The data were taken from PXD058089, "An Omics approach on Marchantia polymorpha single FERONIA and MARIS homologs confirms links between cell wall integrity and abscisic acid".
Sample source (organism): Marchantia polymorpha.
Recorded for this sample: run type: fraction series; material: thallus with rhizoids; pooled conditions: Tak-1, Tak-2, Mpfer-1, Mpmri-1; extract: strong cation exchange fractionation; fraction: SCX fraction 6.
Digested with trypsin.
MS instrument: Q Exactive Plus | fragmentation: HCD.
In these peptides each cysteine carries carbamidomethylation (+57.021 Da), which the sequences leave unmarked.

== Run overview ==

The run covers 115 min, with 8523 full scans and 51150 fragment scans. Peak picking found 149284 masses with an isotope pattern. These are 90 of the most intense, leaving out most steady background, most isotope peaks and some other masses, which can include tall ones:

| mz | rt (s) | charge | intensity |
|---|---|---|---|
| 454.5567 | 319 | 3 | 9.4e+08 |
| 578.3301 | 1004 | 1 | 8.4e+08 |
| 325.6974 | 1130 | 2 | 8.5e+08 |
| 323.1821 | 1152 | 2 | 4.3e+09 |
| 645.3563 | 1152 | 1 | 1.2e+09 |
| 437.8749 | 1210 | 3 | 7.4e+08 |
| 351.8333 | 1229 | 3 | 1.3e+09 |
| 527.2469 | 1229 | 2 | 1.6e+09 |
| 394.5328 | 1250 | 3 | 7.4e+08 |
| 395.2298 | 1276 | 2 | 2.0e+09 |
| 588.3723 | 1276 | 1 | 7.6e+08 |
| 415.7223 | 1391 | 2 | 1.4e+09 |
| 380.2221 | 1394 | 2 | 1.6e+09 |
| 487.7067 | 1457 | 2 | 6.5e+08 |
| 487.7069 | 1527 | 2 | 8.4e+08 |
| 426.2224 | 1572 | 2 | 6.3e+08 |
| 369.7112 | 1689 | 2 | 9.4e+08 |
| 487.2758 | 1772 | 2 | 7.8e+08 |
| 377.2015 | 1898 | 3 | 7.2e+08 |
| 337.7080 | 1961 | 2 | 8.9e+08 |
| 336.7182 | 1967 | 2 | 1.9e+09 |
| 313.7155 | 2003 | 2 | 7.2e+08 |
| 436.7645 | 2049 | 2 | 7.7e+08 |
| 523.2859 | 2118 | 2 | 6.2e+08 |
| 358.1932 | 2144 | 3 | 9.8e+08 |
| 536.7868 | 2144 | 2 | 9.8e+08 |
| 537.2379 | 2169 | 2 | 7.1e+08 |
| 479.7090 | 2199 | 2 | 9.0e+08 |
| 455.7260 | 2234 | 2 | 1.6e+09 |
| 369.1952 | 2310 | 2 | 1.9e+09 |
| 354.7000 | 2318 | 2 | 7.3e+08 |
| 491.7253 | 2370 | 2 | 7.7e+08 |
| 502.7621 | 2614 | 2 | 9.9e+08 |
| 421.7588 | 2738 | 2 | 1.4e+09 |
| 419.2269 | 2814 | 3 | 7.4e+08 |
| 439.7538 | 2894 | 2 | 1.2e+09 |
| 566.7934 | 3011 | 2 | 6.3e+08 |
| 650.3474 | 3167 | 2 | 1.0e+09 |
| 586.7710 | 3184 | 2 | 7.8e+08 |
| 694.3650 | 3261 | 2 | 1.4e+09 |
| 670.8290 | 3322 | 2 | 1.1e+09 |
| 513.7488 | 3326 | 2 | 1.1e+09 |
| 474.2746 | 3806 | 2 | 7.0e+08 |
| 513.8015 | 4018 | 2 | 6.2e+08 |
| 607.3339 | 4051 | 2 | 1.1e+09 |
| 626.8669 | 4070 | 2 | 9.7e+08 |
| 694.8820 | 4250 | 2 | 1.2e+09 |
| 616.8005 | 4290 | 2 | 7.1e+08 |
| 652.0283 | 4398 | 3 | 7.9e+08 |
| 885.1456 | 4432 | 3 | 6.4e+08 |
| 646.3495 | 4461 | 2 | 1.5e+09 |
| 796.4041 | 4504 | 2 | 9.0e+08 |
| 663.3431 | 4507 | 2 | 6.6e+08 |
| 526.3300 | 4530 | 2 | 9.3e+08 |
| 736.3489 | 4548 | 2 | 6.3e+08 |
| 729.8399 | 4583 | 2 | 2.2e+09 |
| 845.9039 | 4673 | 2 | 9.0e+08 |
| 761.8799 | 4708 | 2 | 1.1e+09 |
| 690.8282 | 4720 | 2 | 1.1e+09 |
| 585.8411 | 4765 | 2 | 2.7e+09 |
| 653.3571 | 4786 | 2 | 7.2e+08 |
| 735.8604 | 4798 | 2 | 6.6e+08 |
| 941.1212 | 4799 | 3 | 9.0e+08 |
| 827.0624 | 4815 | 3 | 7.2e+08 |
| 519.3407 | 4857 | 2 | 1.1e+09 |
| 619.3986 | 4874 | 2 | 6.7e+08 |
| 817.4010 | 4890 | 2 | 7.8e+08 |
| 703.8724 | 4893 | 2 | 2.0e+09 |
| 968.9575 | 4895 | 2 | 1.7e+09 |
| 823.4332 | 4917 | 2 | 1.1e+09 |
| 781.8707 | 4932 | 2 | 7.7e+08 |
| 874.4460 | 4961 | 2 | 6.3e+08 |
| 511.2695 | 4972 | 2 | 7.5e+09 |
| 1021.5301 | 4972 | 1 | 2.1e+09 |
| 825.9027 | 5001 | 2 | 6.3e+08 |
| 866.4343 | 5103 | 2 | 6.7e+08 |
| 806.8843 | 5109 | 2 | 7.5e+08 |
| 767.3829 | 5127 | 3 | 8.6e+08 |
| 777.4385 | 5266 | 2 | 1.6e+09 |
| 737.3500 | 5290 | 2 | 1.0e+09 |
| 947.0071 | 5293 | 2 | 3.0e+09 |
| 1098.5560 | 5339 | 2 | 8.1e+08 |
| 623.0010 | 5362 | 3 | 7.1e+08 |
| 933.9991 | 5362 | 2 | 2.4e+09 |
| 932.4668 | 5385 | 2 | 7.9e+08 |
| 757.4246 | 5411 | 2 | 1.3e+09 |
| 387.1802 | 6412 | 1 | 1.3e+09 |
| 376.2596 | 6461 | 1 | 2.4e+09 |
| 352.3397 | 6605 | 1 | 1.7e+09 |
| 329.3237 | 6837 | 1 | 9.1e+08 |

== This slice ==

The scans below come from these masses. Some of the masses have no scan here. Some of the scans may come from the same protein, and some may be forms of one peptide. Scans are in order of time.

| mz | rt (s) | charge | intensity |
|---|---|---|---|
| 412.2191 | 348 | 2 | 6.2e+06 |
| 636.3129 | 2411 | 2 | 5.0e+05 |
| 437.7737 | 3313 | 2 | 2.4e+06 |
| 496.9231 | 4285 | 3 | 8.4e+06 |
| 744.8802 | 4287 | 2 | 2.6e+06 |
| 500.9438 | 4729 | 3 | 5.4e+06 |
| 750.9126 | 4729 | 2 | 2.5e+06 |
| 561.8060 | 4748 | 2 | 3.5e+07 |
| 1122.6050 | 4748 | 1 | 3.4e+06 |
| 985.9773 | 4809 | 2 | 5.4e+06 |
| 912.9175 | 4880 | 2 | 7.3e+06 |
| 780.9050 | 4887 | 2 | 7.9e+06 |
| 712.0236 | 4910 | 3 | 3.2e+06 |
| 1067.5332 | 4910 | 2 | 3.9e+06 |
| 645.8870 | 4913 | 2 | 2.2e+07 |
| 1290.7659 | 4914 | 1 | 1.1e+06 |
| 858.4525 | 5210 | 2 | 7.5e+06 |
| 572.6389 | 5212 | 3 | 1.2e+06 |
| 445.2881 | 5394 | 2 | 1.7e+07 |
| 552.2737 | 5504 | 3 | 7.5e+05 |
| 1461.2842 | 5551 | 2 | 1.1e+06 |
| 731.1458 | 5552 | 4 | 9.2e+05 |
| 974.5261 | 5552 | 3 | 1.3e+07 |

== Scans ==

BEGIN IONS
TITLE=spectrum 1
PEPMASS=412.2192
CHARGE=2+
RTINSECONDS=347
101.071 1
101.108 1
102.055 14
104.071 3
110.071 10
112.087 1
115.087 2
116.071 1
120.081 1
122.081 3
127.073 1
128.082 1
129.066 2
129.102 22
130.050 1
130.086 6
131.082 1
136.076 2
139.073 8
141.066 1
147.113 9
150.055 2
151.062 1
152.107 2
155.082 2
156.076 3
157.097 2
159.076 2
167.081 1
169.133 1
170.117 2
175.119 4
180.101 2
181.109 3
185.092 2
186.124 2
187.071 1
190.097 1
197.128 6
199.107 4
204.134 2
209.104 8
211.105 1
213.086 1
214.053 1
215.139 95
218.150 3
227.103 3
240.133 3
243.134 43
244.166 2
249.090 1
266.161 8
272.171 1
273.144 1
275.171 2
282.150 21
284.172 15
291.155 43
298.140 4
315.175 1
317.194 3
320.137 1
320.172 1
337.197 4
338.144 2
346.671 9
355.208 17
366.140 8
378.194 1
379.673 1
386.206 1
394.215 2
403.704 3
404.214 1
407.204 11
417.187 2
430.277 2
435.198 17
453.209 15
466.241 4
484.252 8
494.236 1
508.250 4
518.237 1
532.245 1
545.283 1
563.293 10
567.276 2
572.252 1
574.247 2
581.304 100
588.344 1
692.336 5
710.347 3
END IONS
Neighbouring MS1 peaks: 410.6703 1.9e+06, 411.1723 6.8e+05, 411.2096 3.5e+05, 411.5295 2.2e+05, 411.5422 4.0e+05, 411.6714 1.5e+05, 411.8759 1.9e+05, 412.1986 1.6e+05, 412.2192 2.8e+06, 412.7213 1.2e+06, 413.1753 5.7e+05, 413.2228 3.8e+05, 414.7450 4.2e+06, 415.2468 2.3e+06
Likeliest peptide: LEPEAHK
Certainty: near certain, 99%
Close rivals: none in contention
Source protein: COP9 signalosome complex subunit 4 (AXG93_267s1160, A0A176VJ99)
What each peak is: 147.113 (y1), 284.172 (y2), 355.208 (y3), 484.252 (y4), 581.304 (y5), 291.155 (y5++), 710.347 (y6), 243.134 (b2), 129.102 (y1-H2O), 130.086 (y1-NH3), 266.161 (y2-H2O), 337.197 (y3-H2O), 466.241 (y4-H2O), 563.293 (y5-H2O), 282.150 (y5-H2O++), 692.336 (y6-H2O), 346.671 (y6-H2O++), 215.139 (a2), 403.704 (precursor-NH3++), 181.109 (int(AH-CO)), 199.107 (int(EP-CO)), 209.104 (int(AH)), 227.103 (int(EP)), 298.140 (int(PEA)), 320.137 (int(EAH-H2O)), 338.144 (int(EAH)), 435.198 (int(PEAH)), 101.108 (Imm-K), 102.055 (Imm-E), 110.071 (Imm-H)

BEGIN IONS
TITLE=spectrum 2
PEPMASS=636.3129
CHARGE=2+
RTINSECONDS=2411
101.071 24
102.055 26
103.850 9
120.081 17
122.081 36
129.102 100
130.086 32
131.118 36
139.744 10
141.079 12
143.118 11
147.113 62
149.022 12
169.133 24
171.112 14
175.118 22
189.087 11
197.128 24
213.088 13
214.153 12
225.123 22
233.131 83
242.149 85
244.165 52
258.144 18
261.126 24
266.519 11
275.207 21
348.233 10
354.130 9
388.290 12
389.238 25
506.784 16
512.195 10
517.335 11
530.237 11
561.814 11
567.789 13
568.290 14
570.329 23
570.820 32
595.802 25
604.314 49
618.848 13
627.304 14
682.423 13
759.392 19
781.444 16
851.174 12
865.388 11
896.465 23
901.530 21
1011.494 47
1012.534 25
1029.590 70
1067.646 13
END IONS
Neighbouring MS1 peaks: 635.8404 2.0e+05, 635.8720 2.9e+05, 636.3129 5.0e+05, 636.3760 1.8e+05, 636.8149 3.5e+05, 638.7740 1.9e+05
Likeliest peptide: M[Oxidation]LDDTYKLEK
Certainty: near certain, 99%
Close rivals: none in contention
Source protein: COP9 signalosome complex subunit 4 (AXG93_267s1160, A0A176VJ99)
What each peak is: 147.113 (y1), 389.238 (y3), 517.335 (y4), 781.444 (y6), 896.465 (y7), 1011.494 (y8), 261.126 (b2), 129.102 (y1-H2O), 130.086 (y1-NH3), 258.144 (y2-H2O), 197.128 (b2-CH4SO), 233.131 (a2), 604.314 (precursor-CH4SO++), 627.304 (precursor-H2O++), 102.055 (Imm-E)

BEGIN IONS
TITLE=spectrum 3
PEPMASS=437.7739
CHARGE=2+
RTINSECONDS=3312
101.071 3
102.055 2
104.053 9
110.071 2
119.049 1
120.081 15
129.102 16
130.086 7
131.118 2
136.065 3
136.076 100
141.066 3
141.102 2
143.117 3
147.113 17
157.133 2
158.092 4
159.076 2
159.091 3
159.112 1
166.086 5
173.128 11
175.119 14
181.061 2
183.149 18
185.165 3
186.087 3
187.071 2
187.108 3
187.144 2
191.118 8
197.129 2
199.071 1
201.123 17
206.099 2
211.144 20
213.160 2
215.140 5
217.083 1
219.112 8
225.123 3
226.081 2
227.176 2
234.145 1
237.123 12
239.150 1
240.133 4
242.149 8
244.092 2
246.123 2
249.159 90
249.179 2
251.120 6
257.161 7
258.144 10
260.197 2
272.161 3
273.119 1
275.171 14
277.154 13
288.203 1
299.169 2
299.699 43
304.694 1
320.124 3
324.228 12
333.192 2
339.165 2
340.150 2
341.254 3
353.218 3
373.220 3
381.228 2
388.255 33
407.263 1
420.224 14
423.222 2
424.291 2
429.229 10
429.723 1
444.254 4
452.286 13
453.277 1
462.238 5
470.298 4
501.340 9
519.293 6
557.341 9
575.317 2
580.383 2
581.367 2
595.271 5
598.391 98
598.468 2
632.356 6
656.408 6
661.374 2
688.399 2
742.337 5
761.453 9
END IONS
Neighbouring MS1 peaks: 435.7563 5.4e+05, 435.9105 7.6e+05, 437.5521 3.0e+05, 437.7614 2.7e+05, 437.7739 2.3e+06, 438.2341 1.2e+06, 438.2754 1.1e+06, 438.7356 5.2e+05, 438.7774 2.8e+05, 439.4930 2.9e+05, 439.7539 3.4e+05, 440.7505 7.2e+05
Likeliest peptide: IYPILQK
Certainty: near certain, 99%
Close rivals: none in contention
Source protein: COP9 signalosome complex subunit 4 (AXG93_267s1160, A0A176VJ99)
What each peak is: 147.113 (y1), 275.171 (y2), 388.255 (y3), 501.340 (y4), 598.391 (y5), 299.699 (y5++), 761.453 (y6), 381.228 (y6++), 277.154 (b2), 129.102 (y1-H2O), 130.086 (y1-NH3), 257.161 (y2-H2O), 258.144 (y2-NH3), 581.367 (y5-NH3), 249.159 (a2), 183.149 (int(PI-CO)), 211.144 (int(PI)), 227.176 (int(IL)), 242.149 (int(LQ)), 324.228 (int(PIL)), 452.286 (int(PILQ)), 101.071 (Imm-Q), 136.076 (Imm-Y)

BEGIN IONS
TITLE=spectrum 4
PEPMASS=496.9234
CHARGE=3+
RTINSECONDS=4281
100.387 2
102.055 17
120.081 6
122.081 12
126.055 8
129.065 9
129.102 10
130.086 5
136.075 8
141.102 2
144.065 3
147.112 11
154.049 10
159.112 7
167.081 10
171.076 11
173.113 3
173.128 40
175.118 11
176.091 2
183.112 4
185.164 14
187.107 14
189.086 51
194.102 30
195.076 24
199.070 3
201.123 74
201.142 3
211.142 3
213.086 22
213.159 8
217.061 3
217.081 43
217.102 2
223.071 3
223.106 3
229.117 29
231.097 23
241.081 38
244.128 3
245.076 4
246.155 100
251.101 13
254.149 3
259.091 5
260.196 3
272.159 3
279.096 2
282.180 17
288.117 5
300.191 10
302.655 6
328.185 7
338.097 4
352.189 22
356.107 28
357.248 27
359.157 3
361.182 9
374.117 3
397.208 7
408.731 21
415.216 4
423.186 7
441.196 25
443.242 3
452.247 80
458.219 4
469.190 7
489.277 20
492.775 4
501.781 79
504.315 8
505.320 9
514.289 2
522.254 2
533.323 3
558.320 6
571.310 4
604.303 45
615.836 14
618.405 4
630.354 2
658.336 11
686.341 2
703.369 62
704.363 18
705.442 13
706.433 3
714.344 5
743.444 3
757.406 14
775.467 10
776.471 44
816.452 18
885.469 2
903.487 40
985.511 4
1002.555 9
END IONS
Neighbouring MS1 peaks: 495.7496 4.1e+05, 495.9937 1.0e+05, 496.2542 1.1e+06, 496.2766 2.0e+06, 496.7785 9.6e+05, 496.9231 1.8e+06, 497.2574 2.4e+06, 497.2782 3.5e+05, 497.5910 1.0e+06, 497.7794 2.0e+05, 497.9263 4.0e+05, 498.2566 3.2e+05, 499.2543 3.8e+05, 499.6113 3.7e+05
Likeliest peptide: EEDIVSIVDKDAR
Certainty: near certain, 99%
Close rivals: none in contention
Source protein: Amine oxidase domain-containing protein (AXG93_3040s1110, A0A176W104)
What each peak is: 175.118 (y1), 246.155 (y2), 361.182 (y3), 489.277 (y4), 604.303 (y5), 302.655 (y5++), 703.369 (y6), 352.189 (y6++), 816.452 (y7), 408.731 (y7++), 903.487 (y8), 452.247 (y8++), 1002.555 (y9), 501.781 (y9++), 558.320 (y10++), 615.836 (y11++), 259.091 (b2), 374.117 (b3), 686.341 (y6-NH3), 443.242 (y8-H2O++), 492.775 (y9-H2O++), 241.081 (b2-H2O), 356.107 (b3-H2O), 469.190 (b4-H2O), 102.055 (a1), 231.097 (a2), 159.112 (int(VS-CO)), 173.128 (int(SI-CO)), 183.112 (int(SI-H2O)), 185.164 (int(IV-CO)), 187.107 (int(VS)), 201.123 (int(SI)), 213.159 (int(IV)), 229.117 (int(DI)), 244.128 (int(DK)), 245.076 (int(ED)), 282.180 (int(IVS-H2O)), 300.191 (int(IVS)), 328.185 (int(DIV)), 359.157 (int(DKD)), 415.216 (int(DIVS)), 458.219 (int(VDKD))
Likely also present: SEASIFPLK (2+, m/z 496.28): 147.112 (y1), 217.081 (b2), 260.196 (y2), 288.117 (b3), 357.248 (y3), 504.315 (y4), 775.467 (y7)

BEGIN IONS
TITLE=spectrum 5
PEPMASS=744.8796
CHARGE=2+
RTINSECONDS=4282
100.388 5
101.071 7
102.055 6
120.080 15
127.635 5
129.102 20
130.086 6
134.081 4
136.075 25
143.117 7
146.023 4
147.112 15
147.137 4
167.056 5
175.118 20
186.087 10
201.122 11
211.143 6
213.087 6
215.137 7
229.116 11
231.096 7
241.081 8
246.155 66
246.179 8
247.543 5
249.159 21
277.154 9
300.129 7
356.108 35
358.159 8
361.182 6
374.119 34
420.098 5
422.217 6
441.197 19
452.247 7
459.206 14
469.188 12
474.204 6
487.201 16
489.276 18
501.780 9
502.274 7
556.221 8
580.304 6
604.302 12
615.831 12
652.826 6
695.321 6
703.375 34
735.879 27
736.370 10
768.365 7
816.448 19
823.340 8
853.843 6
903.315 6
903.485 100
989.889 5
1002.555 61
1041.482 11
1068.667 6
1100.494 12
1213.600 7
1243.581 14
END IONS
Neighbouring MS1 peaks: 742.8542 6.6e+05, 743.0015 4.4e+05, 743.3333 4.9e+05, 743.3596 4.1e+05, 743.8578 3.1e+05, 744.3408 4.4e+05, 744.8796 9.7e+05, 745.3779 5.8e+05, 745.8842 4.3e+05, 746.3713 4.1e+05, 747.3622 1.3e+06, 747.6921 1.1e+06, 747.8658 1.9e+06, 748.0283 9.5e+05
Same neutral mass as scan 4, at another charge and at about the same time. The peaks in common include scan 4's y5, y6, y7, y8, y8++, y9, y9++ and y11++.
Likeliest peptide: EEDIVSIVDKDAR
Certainty: near certain, 99%
Close rivals: none in contention
Source protein: Amine oxidase domain-containing protein (AXG93_3040s1110, A0A176W104)
What each peak is: 175.118 (y1), 246.155 (y2), 361.182 (y3), 489.276 (y4), 604.302 (y5), 703.375 (y6), 816.448 (y7), 903.485 (y8), 452.247 (y8++), 1002.555 (y9), 501.780 (y9++), 615.831 (y11++), 374.119 (b3), 487.201 (b4), 241.081 (b2-H2O), 356.108 (b3-H2O), 469.188 (b4-H2O), 102.055 (a1), 231.096 (a2), 459.206 (a4), 735.879 (precursor-H2O++), 736.370 (precursor-NH3++), 201.122 (int(SI)), 229.116 (int(DI)), 358.159 (int(EDI))

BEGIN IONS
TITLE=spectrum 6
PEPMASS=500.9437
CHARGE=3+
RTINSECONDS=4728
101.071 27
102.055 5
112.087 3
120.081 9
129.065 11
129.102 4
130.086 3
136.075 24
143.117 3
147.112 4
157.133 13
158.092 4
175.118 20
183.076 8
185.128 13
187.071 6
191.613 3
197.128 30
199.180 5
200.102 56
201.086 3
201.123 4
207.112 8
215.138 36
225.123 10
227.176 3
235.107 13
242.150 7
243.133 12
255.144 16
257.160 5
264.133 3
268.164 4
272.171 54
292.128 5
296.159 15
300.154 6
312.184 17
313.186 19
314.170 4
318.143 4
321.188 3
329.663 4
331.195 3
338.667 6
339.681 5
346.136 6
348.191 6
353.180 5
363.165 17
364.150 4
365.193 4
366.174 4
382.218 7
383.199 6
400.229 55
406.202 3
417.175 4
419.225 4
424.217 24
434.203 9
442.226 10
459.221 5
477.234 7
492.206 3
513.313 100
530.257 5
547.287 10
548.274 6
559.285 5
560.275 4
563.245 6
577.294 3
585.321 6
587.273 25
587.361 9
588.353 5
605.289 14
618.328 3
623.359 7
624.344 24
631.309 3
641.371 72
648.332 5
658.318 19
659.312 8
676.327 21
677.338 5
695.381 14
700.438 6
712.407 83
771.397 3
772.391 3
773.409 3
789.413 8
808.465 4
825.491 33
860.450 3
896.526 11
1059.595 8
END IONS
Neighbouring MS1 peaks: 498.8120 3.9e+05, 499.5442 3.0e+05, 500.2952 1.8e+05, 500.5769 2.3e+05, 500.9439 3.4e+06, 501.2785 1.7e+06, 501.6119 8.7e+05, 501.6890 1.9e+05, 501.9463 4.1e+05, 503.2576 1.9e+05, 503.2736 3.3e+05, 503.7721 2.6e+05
Likeliest peptide: EIAQYALAQIQPR
Certainty: near certain, 99%
Close rivals: none in contention
Source protein: COP9 signalosome complex subunit 4 (AXG93_267s1160, A0A176VJ99)
What each peak is: 175.118 (y1), 272.171 (y2), 400.229 (y3), 513.313 (y4), 257.160 (y4++), 641.371 (y5), 321.188 (y5++), 712.407 (y6), 825.491 (y7), 896.526 (y8), 1059.595 (y9), 243.133 (b2), 314.170 (b3), 442.226 (b4), 605.289 (b5), 676.327 (b6), 789.413 (b7), 860.450 (b8), 158.092 (y1-NH3), 255.144 (y2-NH3), 382.218 (y3-H2O), 383.199 (y3-NH3), 624.344 (y5-NH3), 695.381 (y6-NH3), 348.191 (y6-NH3++), 808.465 (y7-NH3), 225.123 (b2-H2O), 296.159 (b3-H2O), 424.217 (b4-H2O), 658.318 (b6-H2O), 771.397 (b7-H2O), 772.391 (b7-NH3), 102.055 (a1), 215.138 (a2), 577.294 (a5), 648.332 (a6), 157.133 (int(IA-CO)), 185.128 (int(IA)), 200.102 (int(AQ)), 207.112 (int(YA-CO)), 235.107 (int(YA)), 242.150 (int(QI)), 264.133 (int(QY-CO)), 292.128 (int(QY)), 313.186 (int(IAQ)), 363.165 (int(AQY)), 419.225 (int(YALA)), 434.203 (int(AQYA)), 101.071 (Imm-Q), 112.087 (Imm-R-NH3), 136.075 (Imm-Y)

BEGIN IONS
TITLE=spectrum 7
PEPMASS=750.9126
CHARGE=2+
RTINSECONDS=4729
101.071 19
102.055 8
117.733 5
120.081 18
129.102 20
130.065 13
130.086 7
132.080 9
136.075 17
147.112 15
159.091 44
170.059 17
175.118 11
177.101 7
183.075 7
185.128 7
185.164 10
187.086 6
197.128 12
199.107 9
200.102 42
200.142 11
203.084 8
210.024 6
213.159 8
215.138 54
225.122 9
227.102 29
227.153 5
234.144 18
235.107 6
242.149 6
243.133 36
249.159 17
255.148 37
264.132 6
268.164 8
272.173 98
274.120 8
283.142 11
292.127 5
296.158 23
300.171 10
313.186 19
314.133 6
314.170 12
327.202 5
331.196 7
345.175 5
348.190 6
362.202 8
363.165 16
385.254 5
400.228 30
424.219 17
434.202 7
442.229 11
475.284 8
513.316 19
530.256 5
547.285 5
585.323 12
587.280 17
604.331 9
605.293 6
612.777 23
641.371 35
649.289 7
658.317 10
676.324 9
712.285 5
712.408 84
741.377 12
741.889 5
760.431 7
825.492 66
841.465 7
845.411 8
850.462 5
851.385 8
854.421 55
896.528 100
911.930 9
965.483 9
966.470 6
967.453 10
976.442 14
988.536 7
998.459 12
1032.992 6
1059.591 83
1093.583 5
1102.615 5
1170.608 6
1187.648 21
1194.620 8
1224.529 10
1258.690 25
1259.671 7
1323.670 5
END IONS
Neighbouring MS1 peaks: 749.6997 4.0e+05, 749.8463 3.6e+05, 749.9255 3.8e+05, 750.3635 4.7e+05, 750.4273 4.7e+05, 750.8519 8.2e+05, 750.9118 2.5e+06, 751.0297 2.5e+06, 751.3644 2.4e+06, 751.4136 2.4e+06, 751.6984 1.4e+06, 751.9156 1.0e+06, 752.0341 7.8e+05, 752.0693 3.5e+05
Same neutral mass as scan 6, in a different charge state and at about the same time. Shared peaks include that scan's y2, y3, y4, y5, y6, y7, y8 and y9.
Likeliest peptide: EIAQYALAQIQPR
Certainty: near certain, 99%
Close rivals: none in contention
Source protein: COP9 signalosome complex subunit 4 (AXG93_267s1160, A0A176VJ99)
What each peak is: 175.118 (y1), 272.173 (y2), 400.228 (y3), 513.316 (y4), 641.371 (y5), 712.408 (y6), 825.492 (y7), 896.528 (y8), 1059.591 (y9), 1187.648 (y10), 1258.690 (y11), 243.133 (b2), 314.170 (b3), 442.229 (b4), 605.293 (b5), 676.324 (b6), 255.148 (y2-NH3), 348.190 (y6-NH3++), 225.122 (b2-H2O), 296.158 (b3-H2O), 424.219 (b4-H2O), 587.280 (b5-H2O), 658.317 (b6-H2O), 102.055 (a1), 215.138 (a2), 185.128 (int(IA)), 200.102 (int(AQ)), 235.107 (int(YA)), 242.149 (int(QI)), 264.132 (int(QY-CO)), 292.127 (int(QY)), 313.186 (int(IAQ)), 363.165 (int(AQY)), 434.202 (int(AQYA)), 101.071 (Imm-Q), 136.075 (Imm-Y)
Likely also present: WLEDPESAETKDFVEIQSK (3+, m/z 751.03): 147.112 (y1), 234.144 (y2), 300.171 (b2), 362.202 (y3), 475.284 (y4), 604.331 (y5), 850.462 (y7), 1093.583 (y9), 1323.670 (y11)

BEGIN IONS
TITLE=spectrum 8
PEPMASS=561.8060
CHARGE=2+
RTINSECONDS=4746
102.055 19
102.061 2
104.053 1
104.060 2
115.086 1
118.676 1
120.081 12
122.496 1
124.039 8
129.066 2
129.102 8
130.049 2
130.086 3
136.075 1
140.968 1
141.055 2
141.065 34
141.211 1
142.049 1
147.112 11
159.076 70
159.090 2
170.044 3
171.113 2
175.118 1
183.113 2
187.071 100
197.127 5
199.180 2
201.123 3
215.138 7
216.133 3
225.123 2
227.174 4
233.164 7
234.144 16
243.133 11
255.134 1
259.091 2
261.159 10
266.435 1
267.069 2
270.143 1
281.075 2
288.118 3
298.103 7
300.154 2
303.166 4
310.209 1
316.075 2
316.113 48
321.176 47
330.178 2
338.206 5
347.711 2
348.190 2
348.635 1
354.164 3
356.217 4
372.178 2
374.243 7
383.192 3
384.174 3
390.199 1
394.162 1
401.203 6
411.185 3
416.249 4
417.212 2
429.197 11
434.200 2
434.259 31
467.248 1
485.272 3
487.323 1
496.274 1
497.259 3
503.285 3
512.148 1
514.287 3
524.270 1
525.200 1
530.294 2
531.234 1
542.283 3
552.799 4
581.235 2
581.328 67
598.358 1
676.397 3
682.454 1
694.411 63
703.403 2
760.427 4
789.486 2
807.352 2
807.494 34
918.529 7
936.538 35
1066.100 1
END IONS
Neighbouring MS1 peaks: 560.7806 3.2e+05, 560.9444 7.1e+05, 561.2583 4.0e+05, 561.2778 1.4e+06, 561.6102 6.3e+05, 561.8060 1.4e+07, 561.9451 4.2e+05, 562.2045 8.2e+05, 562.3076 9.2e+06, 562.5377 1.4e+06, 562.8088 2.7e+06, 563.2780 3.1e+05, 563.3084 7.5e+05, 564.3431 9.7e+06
Likeliest peptide: GEELLFLSSK
Certainty: near certain, 99%
Close rivals: none in contention
Source protein: Amine oxidase domain-containing protein (AXG93_3040s1110, A0A176W104)
What each peak is: 147.112 (y1), 234.144 (y2), 321.176 (y3), 434.259 (y4), 581.328 (y5), 694.411 (y6), 347.711 (y6++), 807.494 (y7), 936.538 (y8), 187.071 (b2), 316.113 (b3), 429.197 (b4), 542.283 (b5), 129.102 (y1-H2O), 130.086 (y1-NH3), 216.133 (y2-H2O), 303.166 (y3-H2O), 416.249 (y4-H2O), 676.397 (y6-H2O), 789.486 (y7-H2O), 918.529 (y8-H2O), 298.103 (b3-H2O), 411.185 (b4-H2O), 524.270 (b5-H2O), 159.076 (a2), 288.118 (a3), 401.203 (a4), 514.287 (a5), 552.799 (precursor-H2O++), 183.113 (int(LS-H2O)), 199.180 (int(LL-CO)), 201.123 (int(LS)), 215.138 (int(EL-CO)), 225.123 (int(EL-H2O)), 227.174 (int(LL)), 233.164 (int(LF-CO)), 243.133 (int(EL)), 259.091 (int(EE)), 261.159 (int(LF)), 330.178 (int(FLS-H2O)), 338.206 (int(ELL-H2O)), 348.190 (int(FLS)), 354.164 (int(EEL-H2O)), 356.217 (int(ELL)), 372.178 (int(EEL)), 374.243 (int(LLF)), 487.323 (int(LLFL)), 503.285 (int(ELLF)), 102.055 (Imm-E), 120.081 (Imm-F)

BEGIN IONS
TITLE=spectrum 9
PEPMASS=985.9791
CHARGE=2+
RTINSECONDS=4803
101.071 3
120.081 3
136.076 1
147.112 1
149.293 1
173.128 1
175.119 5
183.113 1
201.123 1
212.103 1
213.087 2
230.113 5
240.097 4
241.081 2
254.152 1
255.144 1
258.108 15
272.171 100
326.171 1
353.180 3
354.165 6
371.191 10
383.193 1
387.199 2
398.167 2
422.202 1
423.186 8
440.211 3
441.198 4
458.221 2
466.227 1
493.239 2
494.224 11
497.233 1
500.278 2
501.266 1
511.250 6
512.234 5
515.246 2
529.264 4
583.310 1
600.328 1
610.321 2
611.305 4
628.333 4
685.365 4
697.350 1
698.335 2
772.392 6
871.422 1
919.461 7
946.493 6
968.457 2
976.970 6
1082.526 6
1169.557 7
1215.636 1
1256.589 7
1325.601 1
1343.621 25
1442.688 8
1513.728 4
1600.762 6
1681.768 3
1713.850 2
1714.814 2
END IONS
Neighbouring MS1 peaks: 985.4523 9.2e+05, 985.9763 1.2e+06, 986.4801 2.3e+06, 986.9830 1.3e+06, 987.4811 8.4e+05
Likeliest peptide: QELSAVSSSYFSGQLDPR
Certainty: near certain, 99%
Close rivals: none in contention
Source protein: Amine oxidase domain-containing protein (AXG93_3040s1110, A0A176W104)
What each peak is: 175.119 (y1), 272.171 (y2), 387.199 (y3), 500.278 (y4), 685.365 (y6), 772.392 (y7), 919.461 (y8), 1082.526 (y9), 1169.557 (y10), 1256.589 (y11), 1442.688 (y13), 1513.728 (y14), 1600.762 (y15), 1713.850 (y16), 258.108 (b2), 371.191 (b3), 458.221 (b4), 529.264 (b5), 628.333 (b6), 1343.621 (b13), 255.144 (y2-NH3), 240.097 (b2-H2O), 241.081 (b2-NH3), 353.180 (b3-H2O), 354.165 (b3-NH3), 440.211 (b4-H2O), 441.198 (b4-NH3), 511.250 (b5-H2O), 512.234 (b5-NH3), 610.321 (b6-H2O), 611.305 (b6-NH3), 697.350 (b7-H2O), 698.335 (b7-NH3), 871.422 (b9-H2O), 1325.601 (b13-H2O), 1681.768 (b16-H2O), 101.071 (a1), 230.113 (a2), 501.266 (a5), 976.970 (precursor-H2O++), 173.128 (int(LS-CO)), 183.113 (int(LS-H2O)), 201.123 (int(LS)), 213.087 (int(DP)), 326.171 (int(LDP)), 120.081 (Imm-F), 136.076 (Imm-Y)

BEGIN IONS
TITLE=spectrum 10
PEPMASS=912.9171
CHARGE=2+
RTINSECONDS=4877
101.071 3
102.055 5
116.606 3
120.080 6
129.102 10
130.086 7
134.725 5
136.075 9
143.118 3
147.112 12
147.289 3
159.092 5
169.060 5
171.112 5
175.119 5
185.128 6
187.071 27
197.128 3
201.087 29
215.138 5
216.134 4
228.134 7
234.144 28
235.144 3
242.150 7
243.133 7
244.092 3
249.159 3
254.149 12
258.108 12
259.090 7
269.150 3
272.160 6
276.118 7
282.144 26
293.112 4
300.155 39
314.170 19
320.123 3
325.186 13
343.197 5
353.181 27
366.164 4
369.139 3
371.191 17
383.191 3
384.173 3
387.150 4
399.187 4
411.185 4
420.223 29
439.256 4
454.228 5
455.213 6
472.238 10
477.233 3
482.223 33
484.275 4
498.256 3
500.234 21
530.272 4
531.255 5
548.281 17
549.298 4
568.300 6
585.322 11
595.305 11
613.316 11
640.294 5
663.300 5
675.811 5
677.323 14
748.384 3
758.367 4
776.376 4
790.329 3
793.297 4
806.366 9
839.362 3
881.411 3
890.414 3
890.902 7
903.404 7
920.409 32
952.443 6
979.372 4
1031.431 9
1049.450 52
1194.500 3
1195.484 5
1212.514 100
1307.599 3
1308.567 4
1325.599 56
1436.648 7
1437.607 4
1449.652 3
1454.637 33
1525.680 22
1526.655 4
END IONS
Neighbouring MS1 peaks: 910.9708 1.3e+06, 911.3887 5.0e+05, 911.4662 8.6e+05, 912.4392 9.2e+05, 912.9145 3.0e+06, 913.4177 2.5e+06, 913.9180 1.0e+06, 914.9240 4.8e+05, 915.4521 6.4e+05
Likeliest peptide: EGLAELYENEEQWSK
Certainty: near certain, 99%
Close rivals: none in contention
Source protein: COP9 signalosome complex subunit 4 (AXG93_267s1160, A0A176VJ99)
What each peak is: 147.112 (y1), 234.144 (y2), 420.223 (y3), 548.281 (y4), 677.323 (y5), 806.366 (y6), 920.409 (y7), 1049.450 (y8), 1212.514 (y9), 1325.599 (y10), 663.300 (y10++), 1454.637 (y11), 1525.680 (y12), 187.071 (b2), 300.155 (b3), 371.191 (b4), 500.234 (b5), 613.316 (b6), 776.376 (b7), 129.102 (y1-H2O), 130.086 (y1-NH3), 216.134 (y2-H2O), 530.272 (y4-H2O), 531.255 (y4-NH3), 1031.431 (y8-H2O), 1194.500 (y9-H2O), 1195.484 (y9-NH3), 1308.567 (y10-NH3), 1437.607 (y11-NH3), 169.060 (b2-H2O), 282.144 (b3-H2O), 353.181 (b4-H2O), 482.223 (b5-H2O), 595.305 (b6-H2O), 758.367 (b7-H2O), 102.055 (a1), 272.160 (a3), 343.197 (a4), 472.238 (a5), 585.322 (a6), 748.384 (a7), 143.118 (int(GL-CO)), 171.112 (int(GL)), 185.128 (int(LA)), 201.087 (int(AE)), 215.138 (int(EL-CO)), 242.150 (int(GLA)), 243.133 (int(EL)), 244.092 (int(EN)), 258.108 (int(EQ)), 259.090 (int(EE)), 293.112 (int(YE)), 314.170 (int(LAE)), 369.139 (int(EEQ-H2O)), 387.150 (int(EEQ)), 477.233 (int(AELY)), 101.071 (Imm-Q), 136.075 (Imm-Y), 159.092 (Imm-W)

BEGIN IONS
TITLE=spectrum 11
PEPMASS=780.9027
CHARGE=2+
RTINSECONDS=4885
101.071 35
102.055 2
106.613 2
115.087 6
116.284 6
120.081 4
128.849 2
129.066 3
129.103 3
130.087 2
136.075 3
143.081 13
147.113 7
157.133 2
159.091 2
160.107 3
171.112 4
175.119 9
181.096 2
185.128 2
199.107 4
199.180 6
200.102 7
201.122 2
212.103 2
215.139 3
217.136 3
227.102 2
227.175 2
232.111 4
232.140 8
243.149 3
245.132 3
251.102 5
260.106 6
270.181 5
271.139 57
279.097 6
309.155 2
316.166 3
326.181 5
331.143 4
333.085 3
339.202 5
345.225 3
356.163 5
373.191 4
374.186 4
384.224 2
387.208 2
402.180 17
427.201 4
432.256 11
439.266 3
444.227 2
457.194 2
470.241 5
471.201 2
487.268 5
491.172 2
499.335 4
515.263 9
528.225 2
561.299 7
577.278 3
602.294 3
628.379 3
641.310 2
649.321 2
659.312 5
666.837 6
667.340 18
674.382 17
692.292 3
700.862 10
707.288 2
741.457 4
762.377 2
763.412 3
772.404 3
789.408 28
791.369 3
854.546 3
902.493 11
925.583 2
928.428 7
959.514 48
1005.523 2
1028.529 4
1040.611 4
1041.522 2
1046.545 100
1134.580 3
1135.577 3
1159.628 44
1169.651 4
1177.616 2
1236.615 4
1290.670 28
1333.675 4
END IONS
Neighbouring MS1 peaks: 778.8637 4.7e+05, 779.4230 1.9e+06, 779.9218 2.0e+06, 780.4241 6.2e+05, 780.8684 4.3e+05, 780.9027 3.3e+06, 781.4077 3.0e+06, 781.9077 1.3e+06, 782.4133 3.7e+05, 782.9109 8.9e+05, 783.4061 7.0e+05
Likeliest peptide: AAQMLSGIDLESGIR
Certainty: near certain, 99%
Close rivals: none in contention
Source protein: COP9 signalosome complex subunit 4 (AXG93_267s1160, A0A176VJ99)
What each peak is: 175.119 (y1), 345.225 (y3), 432.256 (y4), 561.299 (y5), 674.382 (y6), 789.408 (y7), 902.493 (y8), 959.514 (y9), 1046.545 (y10), 1159.628 (y11), 1290.670 (y12), 143.081 (b2), 271.139 (b3), 402.180 (b4), 515.263 (b5), 602.294 (b6), 659.312 (b7), 772.404 (b8), 1028.529 (y10-H2O), 700.862 (y13-H2O++), 641.310 (b7-H2O), 115.087 (a2), 374.186 (a4), 487.268 (a5), 171.112 (int(GI)), 200.102 (int(AQ)), 201.122 (int(LS)), 217.136 (int(ML-CO)), 232.111 (int(QM-CO)), 245.132 (int(ML)), 260.106 (int(QM)), 331.143 (int(AQM)), 373.191 (int(QML)), 444.227 (int(AQML)), 101.071 (Imm-Q), 102.055 (Imm-E)

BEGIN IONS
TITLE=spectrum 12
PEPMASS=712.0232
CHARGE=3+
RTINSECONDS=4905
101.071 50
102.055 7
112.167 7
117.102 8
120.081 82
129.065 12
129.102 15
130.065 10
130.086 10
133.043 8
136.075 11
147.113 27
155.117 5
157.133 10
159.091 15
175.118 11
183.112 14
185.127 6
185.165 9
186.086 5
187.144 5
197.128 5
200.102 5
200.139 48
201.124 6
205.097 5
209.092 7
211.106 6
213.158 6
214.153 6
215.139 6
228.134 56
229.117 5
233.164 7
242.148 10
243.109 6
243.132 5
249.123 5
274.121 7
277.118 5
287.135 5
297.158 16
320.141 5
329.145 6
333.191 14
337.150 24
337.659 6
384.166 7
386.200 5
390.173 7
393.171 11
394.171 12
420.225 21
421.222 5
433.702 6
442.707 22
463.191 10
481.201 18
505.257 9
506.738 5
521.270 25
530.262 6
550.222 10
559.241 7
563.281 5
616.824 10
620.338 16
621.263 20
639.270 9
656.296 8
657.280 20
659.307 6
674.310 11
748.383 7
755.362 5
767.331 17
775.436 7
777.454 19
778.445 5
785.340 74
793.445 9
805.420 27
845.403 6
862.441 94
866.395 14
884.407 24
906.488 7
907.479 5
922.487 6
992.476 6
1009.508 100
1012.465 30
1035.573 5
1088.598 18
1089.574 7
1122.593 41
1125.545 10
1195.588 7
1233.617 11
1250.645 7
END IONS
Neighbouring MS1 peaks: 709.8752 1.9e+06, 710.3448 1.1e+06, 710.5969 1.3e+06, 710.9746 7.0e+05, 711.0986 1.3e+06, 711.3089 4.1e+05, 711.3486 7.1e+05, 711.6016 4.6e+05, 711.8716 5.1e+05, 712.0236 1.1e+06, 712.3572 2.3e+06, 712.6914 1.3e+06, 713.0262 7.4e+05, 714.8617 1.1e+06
Likeliest peptide: EPQGSSAQVQLFGGQVTSWK
Certainty: near certain, 99%
Close rivals: none in contention
Source protein: Amine oxidase domain-containing protein (AXG93_3040s1110, A0A176W104)
What each peak is: 147.113 (y1), 333.191 (y2), 420.225 (y3), 521.270 (y4), 620.338 (y5), 805.420 (y7), 862.441 (y8), 1009.508 (y9), 505.257 (y9++), 1122.593 (y10), 1250.645 (y11), 657.280 (b7), 785.340 (b8), 884.407 (b9), 1012.465 (b10), 1125.545 (b11), 129.102 (y1-H2O), 130.086 (y1-NH3), 845.403 (y8-NH3), 992.476 (y9-NH3), 1233.617 (y11-NH3), 616.824 (y11-H2O++), 209.092 (b2-H2O), 337.150 (b3-H2O), 394.171 (b4-H2O), 481.201 (b5-H2O), 639.270 (b7-H2O), 767.331 (b8-H2O), 866.395 (b9-H2O), 102.055 (a1), 183.112 (int(VT-H2O)), 186.086 (int(QG)), 200.102 (int(AQ)), 200.139 (int(QV-CO)), 201.124 (int(VT)), 205.097 (int(FG)), 214.153 (int(QL-CO)), 228.134 (int(QV)), 242.148 (int(QL)), 243.109 (int(GGQ)), 287.135 (int(SAQ)), 386.200 (int(SAQV)), 390.173 (int(FGGQ)), 101.071 (Imm-Q), 120.081 (Imm-F), 159.091 (Imm-W)

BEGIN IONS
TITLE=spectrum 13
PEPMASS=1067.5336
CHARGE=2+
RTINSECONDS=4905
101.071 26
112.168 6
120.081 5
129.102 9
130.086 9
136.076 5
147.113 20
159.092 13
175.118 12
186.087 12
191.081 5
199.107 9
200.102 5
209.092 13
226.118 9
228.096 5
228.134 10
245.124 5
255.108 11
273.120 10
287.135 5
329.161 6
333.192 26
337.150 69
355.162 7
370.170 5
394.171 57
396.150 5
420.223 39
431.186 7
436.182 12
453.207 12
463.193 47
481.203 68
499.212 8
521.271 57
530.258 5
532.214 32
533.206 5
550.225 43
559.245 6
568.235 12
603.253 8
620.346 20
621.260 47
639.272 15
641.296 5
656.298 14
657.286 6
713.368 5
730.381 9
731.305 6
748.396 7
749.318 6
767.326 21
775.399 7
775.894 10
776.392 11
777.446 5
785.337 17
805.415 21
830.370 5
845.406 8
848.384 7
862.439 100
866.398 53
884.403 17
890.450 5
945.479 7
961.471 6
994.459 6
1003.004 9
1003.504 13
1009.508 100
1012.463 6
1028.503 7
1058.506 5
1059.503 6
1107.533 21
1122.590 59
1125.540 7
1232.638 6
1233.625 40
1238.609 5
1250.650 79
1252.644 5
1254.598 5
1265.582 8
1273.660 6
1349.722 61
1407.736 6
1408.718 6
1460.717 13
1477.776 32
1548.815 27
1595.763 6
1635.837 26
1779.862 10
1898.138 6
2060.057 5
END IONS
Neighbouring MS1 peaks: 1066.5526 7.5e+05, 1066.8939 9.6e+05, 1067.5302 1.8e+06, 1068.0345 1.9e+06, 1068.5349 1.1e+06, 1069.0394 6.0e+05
The same neutral mass as scan 12, at another charge and at about the same time. Shared peaks include that scan's y3, y4, y5, y7, y8, y9, y10 and y11.
Likeliest peptide: EPQGSSAQVQLFGGQVTSWK
Certainty: near certain, 99%
Close rivals: none in contention
Source protein: Amine oxidase domain-containing protein (AXG93_3040s1110, A0A176W104)
What each peak is: 147.113 (y1), 333.192 (y2), 420.223 (y3), 521.271 (y4), 620.346 (y5), 748.396 (y6), 805.415 (y7), 862.439 (y8), 1009.508 (y9), 1122.590 (y10), 1250.650 (y11), 1349.722 (y12), 1477.776 (y13), 1548.815 (y14), 1635.837 (y15), 890.450 (y17++), 1003.004 (y19++), 355.162 (b3), 499.212 (b5), 657.286 (b7), 785.337 (b8), 884.403 (b9), 1012.463 (b10), 1125.540 (b11), 129.102 (y1-H2O), 130.086 (y1-NH3), 730.381 (y6-H2O), 845.406 (y8-NH3), 1232.638 (y11-H2O), 1233.625 (y11-NH3), 945.479 (y18-H2O++), 209.092 (b2-H2O), 337.150 (b3-H2O), 394.171 (b4-H2O), 481.203 (b5-H2O), 568.235 (b6-H2O), 639.272 (b7-H2O), 767.326 (b8-H2O), 866.398 (b9-H2O), 994.459 (b10-H2O), 1107.533 (b11-H2O), 1254.598 (b12-H2O), 1595.763 (b16-H2O), 199.107 (a2), 186.087 (int(QG)), 200.102 (int(AQ)), 226.118 (int(PQ)), 228.134 (int(QV)), 255.108 (int(QGS-H2O)), 273.120 (int(QGS)), 287.135 (int(SAQ)), 370.170 (int(PQGS)), 101.071 (Imm-Q), 120.081 (Imm-F), 159.092 (Imm-W), 1003.504 (y19++ isotope)

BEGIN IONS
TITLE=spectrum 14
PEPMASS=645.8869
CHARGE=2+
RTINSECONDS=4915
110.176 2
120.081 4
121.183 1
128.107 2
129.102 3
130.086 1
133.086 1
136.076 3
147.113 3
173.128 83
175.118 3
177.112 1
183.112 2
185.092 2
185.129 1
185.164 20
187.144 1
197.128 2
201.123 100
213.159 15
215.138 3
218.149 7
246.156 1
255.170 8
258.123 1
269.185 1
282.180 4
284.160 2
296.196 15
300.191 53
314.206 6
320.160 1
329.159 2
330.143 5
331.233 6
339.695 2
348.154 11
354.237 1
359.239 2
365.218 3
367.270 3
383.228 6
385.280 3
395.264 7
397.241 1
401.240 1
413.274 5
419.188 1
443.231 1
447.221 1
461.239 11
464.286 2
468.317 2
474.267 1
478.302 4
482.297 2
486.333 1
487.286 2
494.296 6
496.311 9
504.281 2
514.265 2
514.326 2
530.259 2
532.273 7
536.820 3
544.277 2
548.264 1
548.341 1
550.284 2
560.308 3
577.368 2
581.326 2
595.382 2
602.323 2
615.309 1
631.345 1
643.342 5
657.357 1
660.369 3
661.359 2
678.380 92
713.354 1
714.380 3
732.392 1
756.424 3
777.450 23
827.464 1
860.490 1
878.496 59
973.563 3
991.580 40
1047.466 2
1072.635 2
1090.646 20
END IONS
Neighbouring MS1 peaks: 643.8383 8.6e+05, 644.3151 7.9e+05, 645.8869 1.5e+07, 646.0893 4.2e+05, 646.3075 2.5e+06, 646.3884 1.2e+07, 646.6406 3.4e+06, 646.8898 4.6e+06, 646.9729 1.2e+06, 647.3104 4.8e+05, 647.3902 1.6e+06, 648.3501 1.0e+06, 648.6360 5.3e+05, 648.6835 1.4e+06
Likeliest peptide: SIVLTVPSYIAK
Certainty: near certain, 99%
Close rivals: none in contention
Source protein: Amine oxidase domain-containing protein (AXG93_3040s1110, A0A176W104)
What each peak is: 147.113 (y1), 218.149 (y2), 331.233 (y3), 494.296 (y4), 581.326 (y5), 678.380 (y6), 339.695 (y6++), 777.450 (y7), 878.496 (y8), 991.580 (y9), 1090.646 (y10), 201.123 (b2), 300.191 (b3), 413.274 (b4), 514.326 (b5), 129.102 (y1-H2O), 130.086 (y1-NH3), 314.206 (y3-NH3), 660.369 (y6-H2O), 661.359 (y6-NH3), 860.490 (y8-H2O), 973.563 (y9-H2O), 487.286 (y9-H2O++), 1072.635 (y10-H2O), 536.820 (y10-H2O++), 183.112 (b2-H2O), 282.180 (b3-H2O), 395.264 (b4-H2O), 496.311 (b5-H2O), 595.382 (b6-H2O), 173.128 (a2), 385.280 (a4), 185.092 (int(PS)), 185.129 (int(IA)), 185.164 (int(IV-CO)), 187.144 (int(LT-CO)), 197.128 (int(VP)), 213.159 (int(IV)), 215.138 (int(LT)), 284.160 (int(VPS)), 330.143 (int(PSY-H2O)), 348.154 (int(PSY)), 447.221 (int(VPSY)), 461.239 (int(PSYI)), 532.273 (int(PSYIA)), 136.076 (Imm-Y)
Likely also present: WAALGYDISDDQQDIAR (3+, m/z 646.31): 175.118 (y1), 246.156 (y2), 258.123 (b2), 329.159 (b3), 359.239 (y3), 474.267 (y4), 602.323 (y5), 1047.466 (y9)

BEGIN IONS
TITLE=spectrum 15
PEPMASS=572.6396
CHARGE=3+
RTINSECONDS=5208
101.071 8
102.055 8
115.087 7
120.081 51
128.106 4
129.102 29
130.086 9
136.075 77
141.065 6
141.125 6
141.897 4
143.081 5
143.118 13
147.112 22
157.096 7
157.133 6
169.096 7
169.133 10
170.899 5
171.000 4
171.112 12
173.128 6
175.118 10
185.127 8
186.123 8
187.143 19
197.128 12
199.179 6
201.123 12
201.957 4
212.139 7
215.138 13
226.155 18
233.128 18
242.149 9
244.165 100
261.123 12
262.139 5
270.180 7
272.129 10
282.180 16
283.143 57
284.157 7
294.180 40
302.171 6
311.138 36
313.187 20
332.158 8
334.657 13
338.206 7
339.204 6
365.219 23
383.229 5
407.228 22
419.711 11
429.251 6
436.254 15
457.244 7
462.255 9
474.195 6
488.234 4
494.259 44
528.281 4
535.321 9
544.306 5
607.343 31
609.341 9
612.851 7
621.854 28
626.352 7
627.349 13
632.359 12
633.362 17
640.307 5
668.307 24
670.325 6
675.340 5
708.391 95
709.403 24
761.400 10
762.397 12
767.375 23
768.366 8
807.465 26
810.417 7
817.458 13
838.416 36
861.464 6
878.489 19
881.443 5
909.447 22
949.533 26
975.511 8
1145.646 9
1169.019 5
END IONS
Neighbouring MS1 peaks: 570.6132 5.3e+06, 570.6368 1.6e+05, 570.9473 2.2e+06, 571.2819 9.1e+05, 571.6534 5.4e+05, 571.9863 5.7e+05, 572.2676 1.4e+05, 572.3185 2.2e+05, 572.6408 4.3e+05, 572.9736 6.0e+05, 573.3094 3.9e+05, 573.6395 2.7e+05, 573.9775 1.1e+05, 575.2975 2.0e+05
Likeliest peptide: FYYPPVAAVTISYPK
Certainty: near certain, 99%
Close rivals: none in contention
Source protein: Amine oxidase domain-containing protein (AXG93_3040s1110, A0A176W104)
What each peak is: 147.112 (y1), 244.165 (y2), 407.228 (y3), 494.259 (y4), 607.343 (y5), 708.391 (y6), 807.465 (y7), 878.489 (y8), 949.533 (y9), 1145.646 (y11), 621.854 (y12++), 311.138 (b2), 668.307 (b5), 767.375 (b6), 838.416 (b7), 909.447 (b8), 129.102 (y1-H2O), 130.086 (y1-NH3), 226.155 (y2-H2O), 861.464 (y8-NH3), 612.851 (y12-H2O++), 283.143 (a2), 640.307 (a5), 810.417 (a7), 115.087 (int(AA-CO)), 143.081 (int(AA)), 143.118 (int(VA-CO)), 169.133 (int(PV-CO)), 171.112 (int(VA)), 173.128 (int(VT-CO)), 187.143 (int(TI-CO)), 197.128 (int(PV)), 201.123 (int(VT)), 215.138 (int(TI)), 233.128 (int(YP-CO)), 242.149 (int(VAA)), 261.123 (int(YP)), 284.157 (int(TIS-H2O)), 294.180 (int(PPV)), 302.171 (int(TIS)), 339.204 (int(PVAA)), 365.219 (int(PPVA)), 436.254 (int(PPVAA)), 457.244 (int(YPPV)), 535.321 (int(PPVAAV)), 120.081 (Imm-F), 136.075 (Imm-Y)

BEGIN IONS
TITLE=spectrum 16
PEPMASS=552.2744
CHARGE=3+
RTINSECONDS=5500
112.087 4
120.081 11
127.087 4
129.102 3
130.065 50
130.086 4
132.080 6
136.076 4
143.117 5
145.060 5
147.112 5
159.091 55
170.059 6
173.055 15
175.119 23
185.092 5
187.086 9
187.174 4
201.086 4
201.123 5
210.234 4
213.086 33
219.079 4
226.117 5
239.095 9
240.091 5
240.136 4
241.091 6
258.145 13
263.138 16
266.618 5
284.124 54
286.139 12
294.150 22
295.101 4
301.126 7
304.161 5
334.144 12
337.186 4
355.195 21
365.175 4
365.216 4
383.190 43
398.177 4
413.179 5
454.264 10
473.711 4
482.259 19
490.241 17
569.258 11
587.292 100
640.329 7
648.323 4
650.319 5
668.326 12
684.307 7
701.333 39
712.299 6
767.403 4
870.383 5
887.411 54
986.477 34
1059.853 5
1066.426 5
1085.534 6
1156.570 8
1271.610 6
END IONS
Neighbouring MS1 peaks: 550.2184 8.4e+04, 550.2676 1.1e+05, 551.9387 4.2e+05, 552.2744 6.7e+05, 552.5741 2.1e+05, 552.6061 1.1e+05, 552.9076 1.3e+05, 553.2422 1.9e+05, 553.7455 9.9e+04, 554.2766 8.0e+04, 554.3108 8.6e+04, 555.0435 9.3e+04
Likeliest peptide: DGLPDAVVWNPWER with an M+1 precursor
Certainty: near certain, 99%
Close rivals: none in contention
Source protein: Amine oxidase domain-containing protein (AXG93_3040s1110, A0A176W104)
What each peak is: 175.119 (y1), 304.161 (y2), 490.241 (y3), 587.292 (y4), 294.150 (y4++), 701.333 (y5), 887.411 (y6), 986.477 (y7), 1085.534 (y8), 1156.570 (y9), 1271.610 (y10), 173.055 (b2), 286.139 (b3), 383.190 (b4), 569.258 (b6), 668.326 (b7), 767.403 (b8), 684.307 (y5-NH3), 870.383 (y6-NH3), 365.175 (b4-H2O), 650.319 (b7-H2O), 145.060 (a2), 258.145 (a3), 355.195 (a4), 640.329 (a7), 185.092 (int(PD-CO)), 213.086 (int(PD)), 284.124 (int(PDA)), 301.126 (int(WN)), 413.179 (int(PWE)), 482.259 (int(PDAVV)), 112.087 (Imm-R-NH3), 159.091 (Imm-W)

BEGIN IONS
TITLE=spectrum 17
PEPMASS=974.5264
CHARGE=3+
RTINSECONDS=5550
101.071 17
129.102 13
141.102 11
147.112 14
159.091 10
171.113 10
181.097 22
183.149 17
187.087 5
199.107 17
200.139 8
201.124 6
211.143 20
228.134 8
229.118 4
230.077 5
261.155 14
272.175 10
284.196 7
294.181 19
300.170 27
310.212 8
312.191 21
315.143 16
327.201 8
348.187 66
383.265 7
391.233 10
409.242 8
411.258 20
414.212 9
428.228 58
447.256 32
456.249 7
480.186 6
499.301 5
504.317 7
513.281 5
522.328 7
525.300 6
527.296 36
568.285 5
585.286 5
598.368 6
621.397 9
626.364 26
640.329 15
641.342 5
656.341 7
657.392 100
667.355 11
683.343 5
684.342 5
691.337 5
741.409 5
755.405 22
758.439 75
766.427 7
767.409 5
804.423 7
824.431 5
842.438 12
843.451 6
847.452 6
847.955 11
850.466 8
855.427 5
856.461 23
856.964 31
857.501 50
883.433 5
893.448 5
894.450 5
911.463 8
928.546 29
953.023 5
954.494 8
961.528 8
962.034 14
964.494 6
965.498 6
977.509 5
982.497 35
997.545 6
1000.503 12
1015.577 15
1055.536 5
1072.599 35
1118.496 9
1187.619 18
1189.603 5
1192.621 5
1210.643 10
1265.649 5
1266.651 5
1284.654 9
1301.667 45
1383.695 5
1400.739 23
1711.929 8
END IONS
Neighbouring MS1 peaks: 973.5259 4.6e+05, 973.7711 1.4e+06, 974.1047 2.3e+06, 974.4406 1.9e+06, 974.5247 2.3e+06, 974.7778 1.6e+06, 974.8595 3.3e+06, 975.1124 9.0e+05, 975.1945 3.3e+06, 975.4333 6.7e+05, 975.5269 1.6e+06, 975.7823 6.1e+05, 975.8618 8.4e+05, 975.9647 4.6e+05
Likeliest peptide: LWQVVESSAPLPTIVNDGSAVTPIVSNK
Certainty: near certain, 99%
Close rivals: none in contention
Source protein: Amine oxidase domain-containing protein (AXG93_3040s1110, A0A176W104)
What each peak is: 147.112 (y1), 261.155 (y2), 348.187 (y3), 447.256 (y4), 657.392 (y6), 758.439 (y7), 857.501 (y8), 928.546 (y9), 1015.577 (y10), 1072.599 (y11), 1187.619 (y12), 1301.667 (y13), 1400.739 (y14), 1711.929 (y17), 856.461 (y17++), 961.528 (y19++), 300.170 (b2), 428.228 (b3), 527.296 (b4), 626.364 (b5), 755.405 (b6), 842.438 (b7), 1000.503 (b9), 1210.643 (b11), 129.102 (y1-H2O), 741.409 (y7-NH3), 1383.695 (y14-NH3), 847.452 (y17-H2O++), 847.955 (y17-NH3++), 953.023 (y19-NH3++), 824.431 (b7-H2O), 911.463 (b8-H2O), 982.497 (b9-H2O), 1192.621 (b11-H2O), 272.175 (a2), 499.301 (a4), 598.368 (a5), 171.113 (int(AV)), 181.097 (int(PT-H2O)), 183.149 (int(PL-CO)), 199.107 (int(PT)), 200.139 (int(QV-CO)), 201.124 (int(VT)), 211.143 (int(PL)), 228.134 (int(QV)), 229.118 (int(VE)), 230.077 (int(ND)), 294.181 (int(LPT-H2O)), 310.212 (int(PIV)), 312.191 (int(LPT)), 315.143 (int(WQ)), 327.201 (int(QVV)), 409.242 (int(PLPT)), 411.258 (int(PTIV)), 414.212 (int(WQV)), 513.281 (int(WQVV)), 522.328 (int(PLPTI)), 525.300 (int(PTIVN)), 621.397 (int(PLPTIV)), 640.329 (int(PTIVND)), 101.071 (Imm-Q), 159.091 (Imm-W), 856.964 (y17++ isotope), 962.034 (y19++ isotope)

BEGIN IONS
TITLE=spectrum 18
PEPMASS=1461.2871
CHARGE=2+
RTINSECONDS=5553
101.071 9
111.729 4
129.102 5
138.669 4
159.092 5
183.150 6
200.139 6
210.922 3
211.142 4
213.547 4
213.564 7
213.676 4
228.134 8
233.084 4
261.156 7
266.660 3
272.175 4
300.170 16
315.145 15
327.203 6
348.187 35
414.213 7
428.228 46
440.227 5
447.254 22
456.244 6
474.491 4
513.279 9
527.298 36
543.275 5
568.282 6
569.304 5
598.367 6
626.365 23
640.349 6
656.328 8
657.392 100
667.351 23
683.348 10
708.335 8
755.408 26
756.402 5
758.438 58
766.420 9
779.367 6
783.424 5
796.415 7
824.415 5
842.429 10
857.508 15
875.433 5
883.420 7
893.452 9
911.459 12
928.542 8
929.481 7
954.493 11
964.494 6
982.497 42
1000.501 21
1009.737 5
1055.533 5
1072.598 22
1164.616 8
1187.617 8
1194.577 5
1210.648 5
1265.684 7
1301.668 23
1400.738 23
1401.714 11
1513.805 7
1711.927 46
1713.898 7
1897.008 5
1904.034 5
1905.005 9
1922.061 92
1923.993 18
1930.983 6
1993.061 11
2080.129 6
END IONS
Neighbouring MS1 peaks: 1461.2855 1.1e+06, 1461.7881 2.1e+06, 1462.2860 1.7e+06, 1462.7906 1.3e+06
Same neutral mass as scan 17, at another charge and at about the same time. Shared peaks include scan 17's y7, y8, y9, y11, y12, y13, y14 and y17.
Likeliest peptide: LWQVVESSAPLPTIVNDGSAVTPIVSNK
Certainty: near certain, 99%
Close rivals: none in contention
Source protein: Amine oxidase domain-containing protein (AXG93_3040s1110, A0A176W104)
What each peak is: 261.156 (y2), 348.187 (y3), 447.254 (y4), 657.392 (y6), 758.438 (y7), 857.508 (y8), 928.542 (y9), 1072.598 (y11), 1187.617 (y12), 1301.668 (y13), 1400.738 (y14), 1513.805 (y15), 1711.927 (y17), 1922.061 (y19), 2080.129 (y21), 300.170 (b2), 428.228 (b3), 527.298 (b4), 626.365 (b5), 755.408 (b6), 842.429 (b7), 929.481 (b8), 1000.501 (b9), 1210.648 (b11), 129.102 (y1-H2O), 1904.034 (y19-H2O), 1905.005 (y19-NH3), 911.459 (b8-H2O), 982.497 (b9-H2O), 272.175 (a2), 598.367 (a5), 183.150 (int(PL-CO)), 200.139 (int(QV-CO)), 211.142 (int(PL)), 228.134 (int(QV)), 315.145 (int(WQ)), 327.203 (int(QVV)), 414.213 (int(WQV)), 456.244 (int(QVVE)), 513.279 (int(WQVV)), 101.071 (Imm-Q), 159.092 (Imm-W)

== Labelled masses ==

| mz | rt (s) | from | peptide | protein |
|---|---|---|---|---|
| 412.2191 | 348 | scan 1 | LEPEAHK | COP9 signalosome complex subunit 4 (A0A176VJ99) |
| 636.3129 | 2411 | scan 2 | M[Oxidation]LDDTYKLEK | COP9 signalosome complex subunit 4 (A0A176VJ99) |
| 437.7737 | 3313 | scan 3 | IYPILQK | COP9 signalosome complex subunit 4 (A0A176VJ99) |
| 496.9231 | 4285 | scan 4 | EEDIVSIVDKDAR | Amine oxidase domain-containing protein (A0A176W104) |
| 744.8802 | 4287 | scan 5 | EEDIVSIVDKDAR | Amine oxidase domain-containing protein (A0A176W104) |
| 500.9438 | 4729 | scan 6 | EIAQYALAQIQPR | COP9 signalosome complex subunit 4 (A0A176VJ99) |
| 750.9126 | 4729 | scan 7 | EIAQYALAQIQPR | COP9 signalosome complex subunit 4 (A0A176VJ99) |
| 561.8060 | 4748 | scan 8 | GEELLFLSSK | Amine oxidase domain-containing protein (A0A176W104) |
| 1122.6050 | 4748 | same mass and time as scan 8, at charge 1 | GEELLFLSSK | Amine oxidase domain-containing protein (A0A176W104) |
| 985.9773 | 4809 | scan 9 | QELSAVSSSYFSGQLDPR | Amine oxidase domain-containing protein (A0A176W104) |
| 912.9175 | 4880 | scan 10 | EGLAELYENEEQWSK | COP9 signalosome complex subunit 4 (A0A176VJ99) |
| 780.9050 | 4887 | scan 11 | AAQMLSGIDLESGIR | COP9 signalosome complex subunit 4 (A0A176VJ99) |
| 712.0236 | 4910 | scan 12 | EPQGSSAQVQLFGGQVTSWK | Amine oxidase domain-containing protein (A0A176W104) |
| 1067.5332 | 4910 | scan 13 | EPQGSSAQVQLFGGQVTSWK | Amine oxidase domain-containing protein (A0A176W104) |
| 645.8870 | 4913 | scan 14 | SIVLTVPSYIAK | Amine oxidase domain-containing protein (A0A176W104) |
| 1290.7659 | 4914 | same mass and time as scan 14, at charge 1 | SIVLTVPSYIAK | Amine oxidase domain-containing protein (A0A176W104) |
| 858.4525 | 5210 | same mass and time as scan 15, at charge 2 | FYYPPVAAVTISYPK | Amine oxidase domain-containing protein (A0A176W104) |
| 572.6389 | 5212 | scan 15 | FYYPPVAAVTISYPK | Amine oxidase domain-containing protein (A0A176W104) |
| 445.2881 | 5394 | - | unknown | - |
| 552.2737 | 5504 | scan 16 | DGLPDAVVWNPWER with an M+1 precursor | Amine oxidase domain-containing protein (A0A176W104) |
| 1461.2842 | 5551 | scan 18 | LWQVVESSAPLPTIVNDGSAVTPIVSNK | Amine oxidase domain-containing protein (A0A176W104) |
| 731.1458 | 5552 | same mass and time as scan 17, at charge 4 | LWQVVESSAPLPTIVNDGSAVTPIVSNK | Amine oxidase domain-containing protein (A0A176W104) |
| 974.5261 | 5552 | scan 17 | LWQVVESSAPLPTIVNDGSAVTPIVSNK | Amine oxidase domain-containing protein (A0A176W104) |

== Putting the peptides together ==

- Scans 1, 2, 3, 6, 7, 10 and 11: 6 peptides of COP9 signalosome complex subunit 4 (AXG93_267s1160, A0A176VJ99). These scans cover residues 157-176, 189-228 and 339-345 of its 477 residues.
- Scans 4, 5, 8, 9, 12, 13, 14, 15, 16, 17 and 18: 8 peptides of Amine oxidase domain-containing protein (AXG93_3040s1110, A0A176W104). These scans cover residues 357-368, 385-399, 465-477, 624-643, 647-656, 692-719, 846-859 and 899-916 of its 921 residues.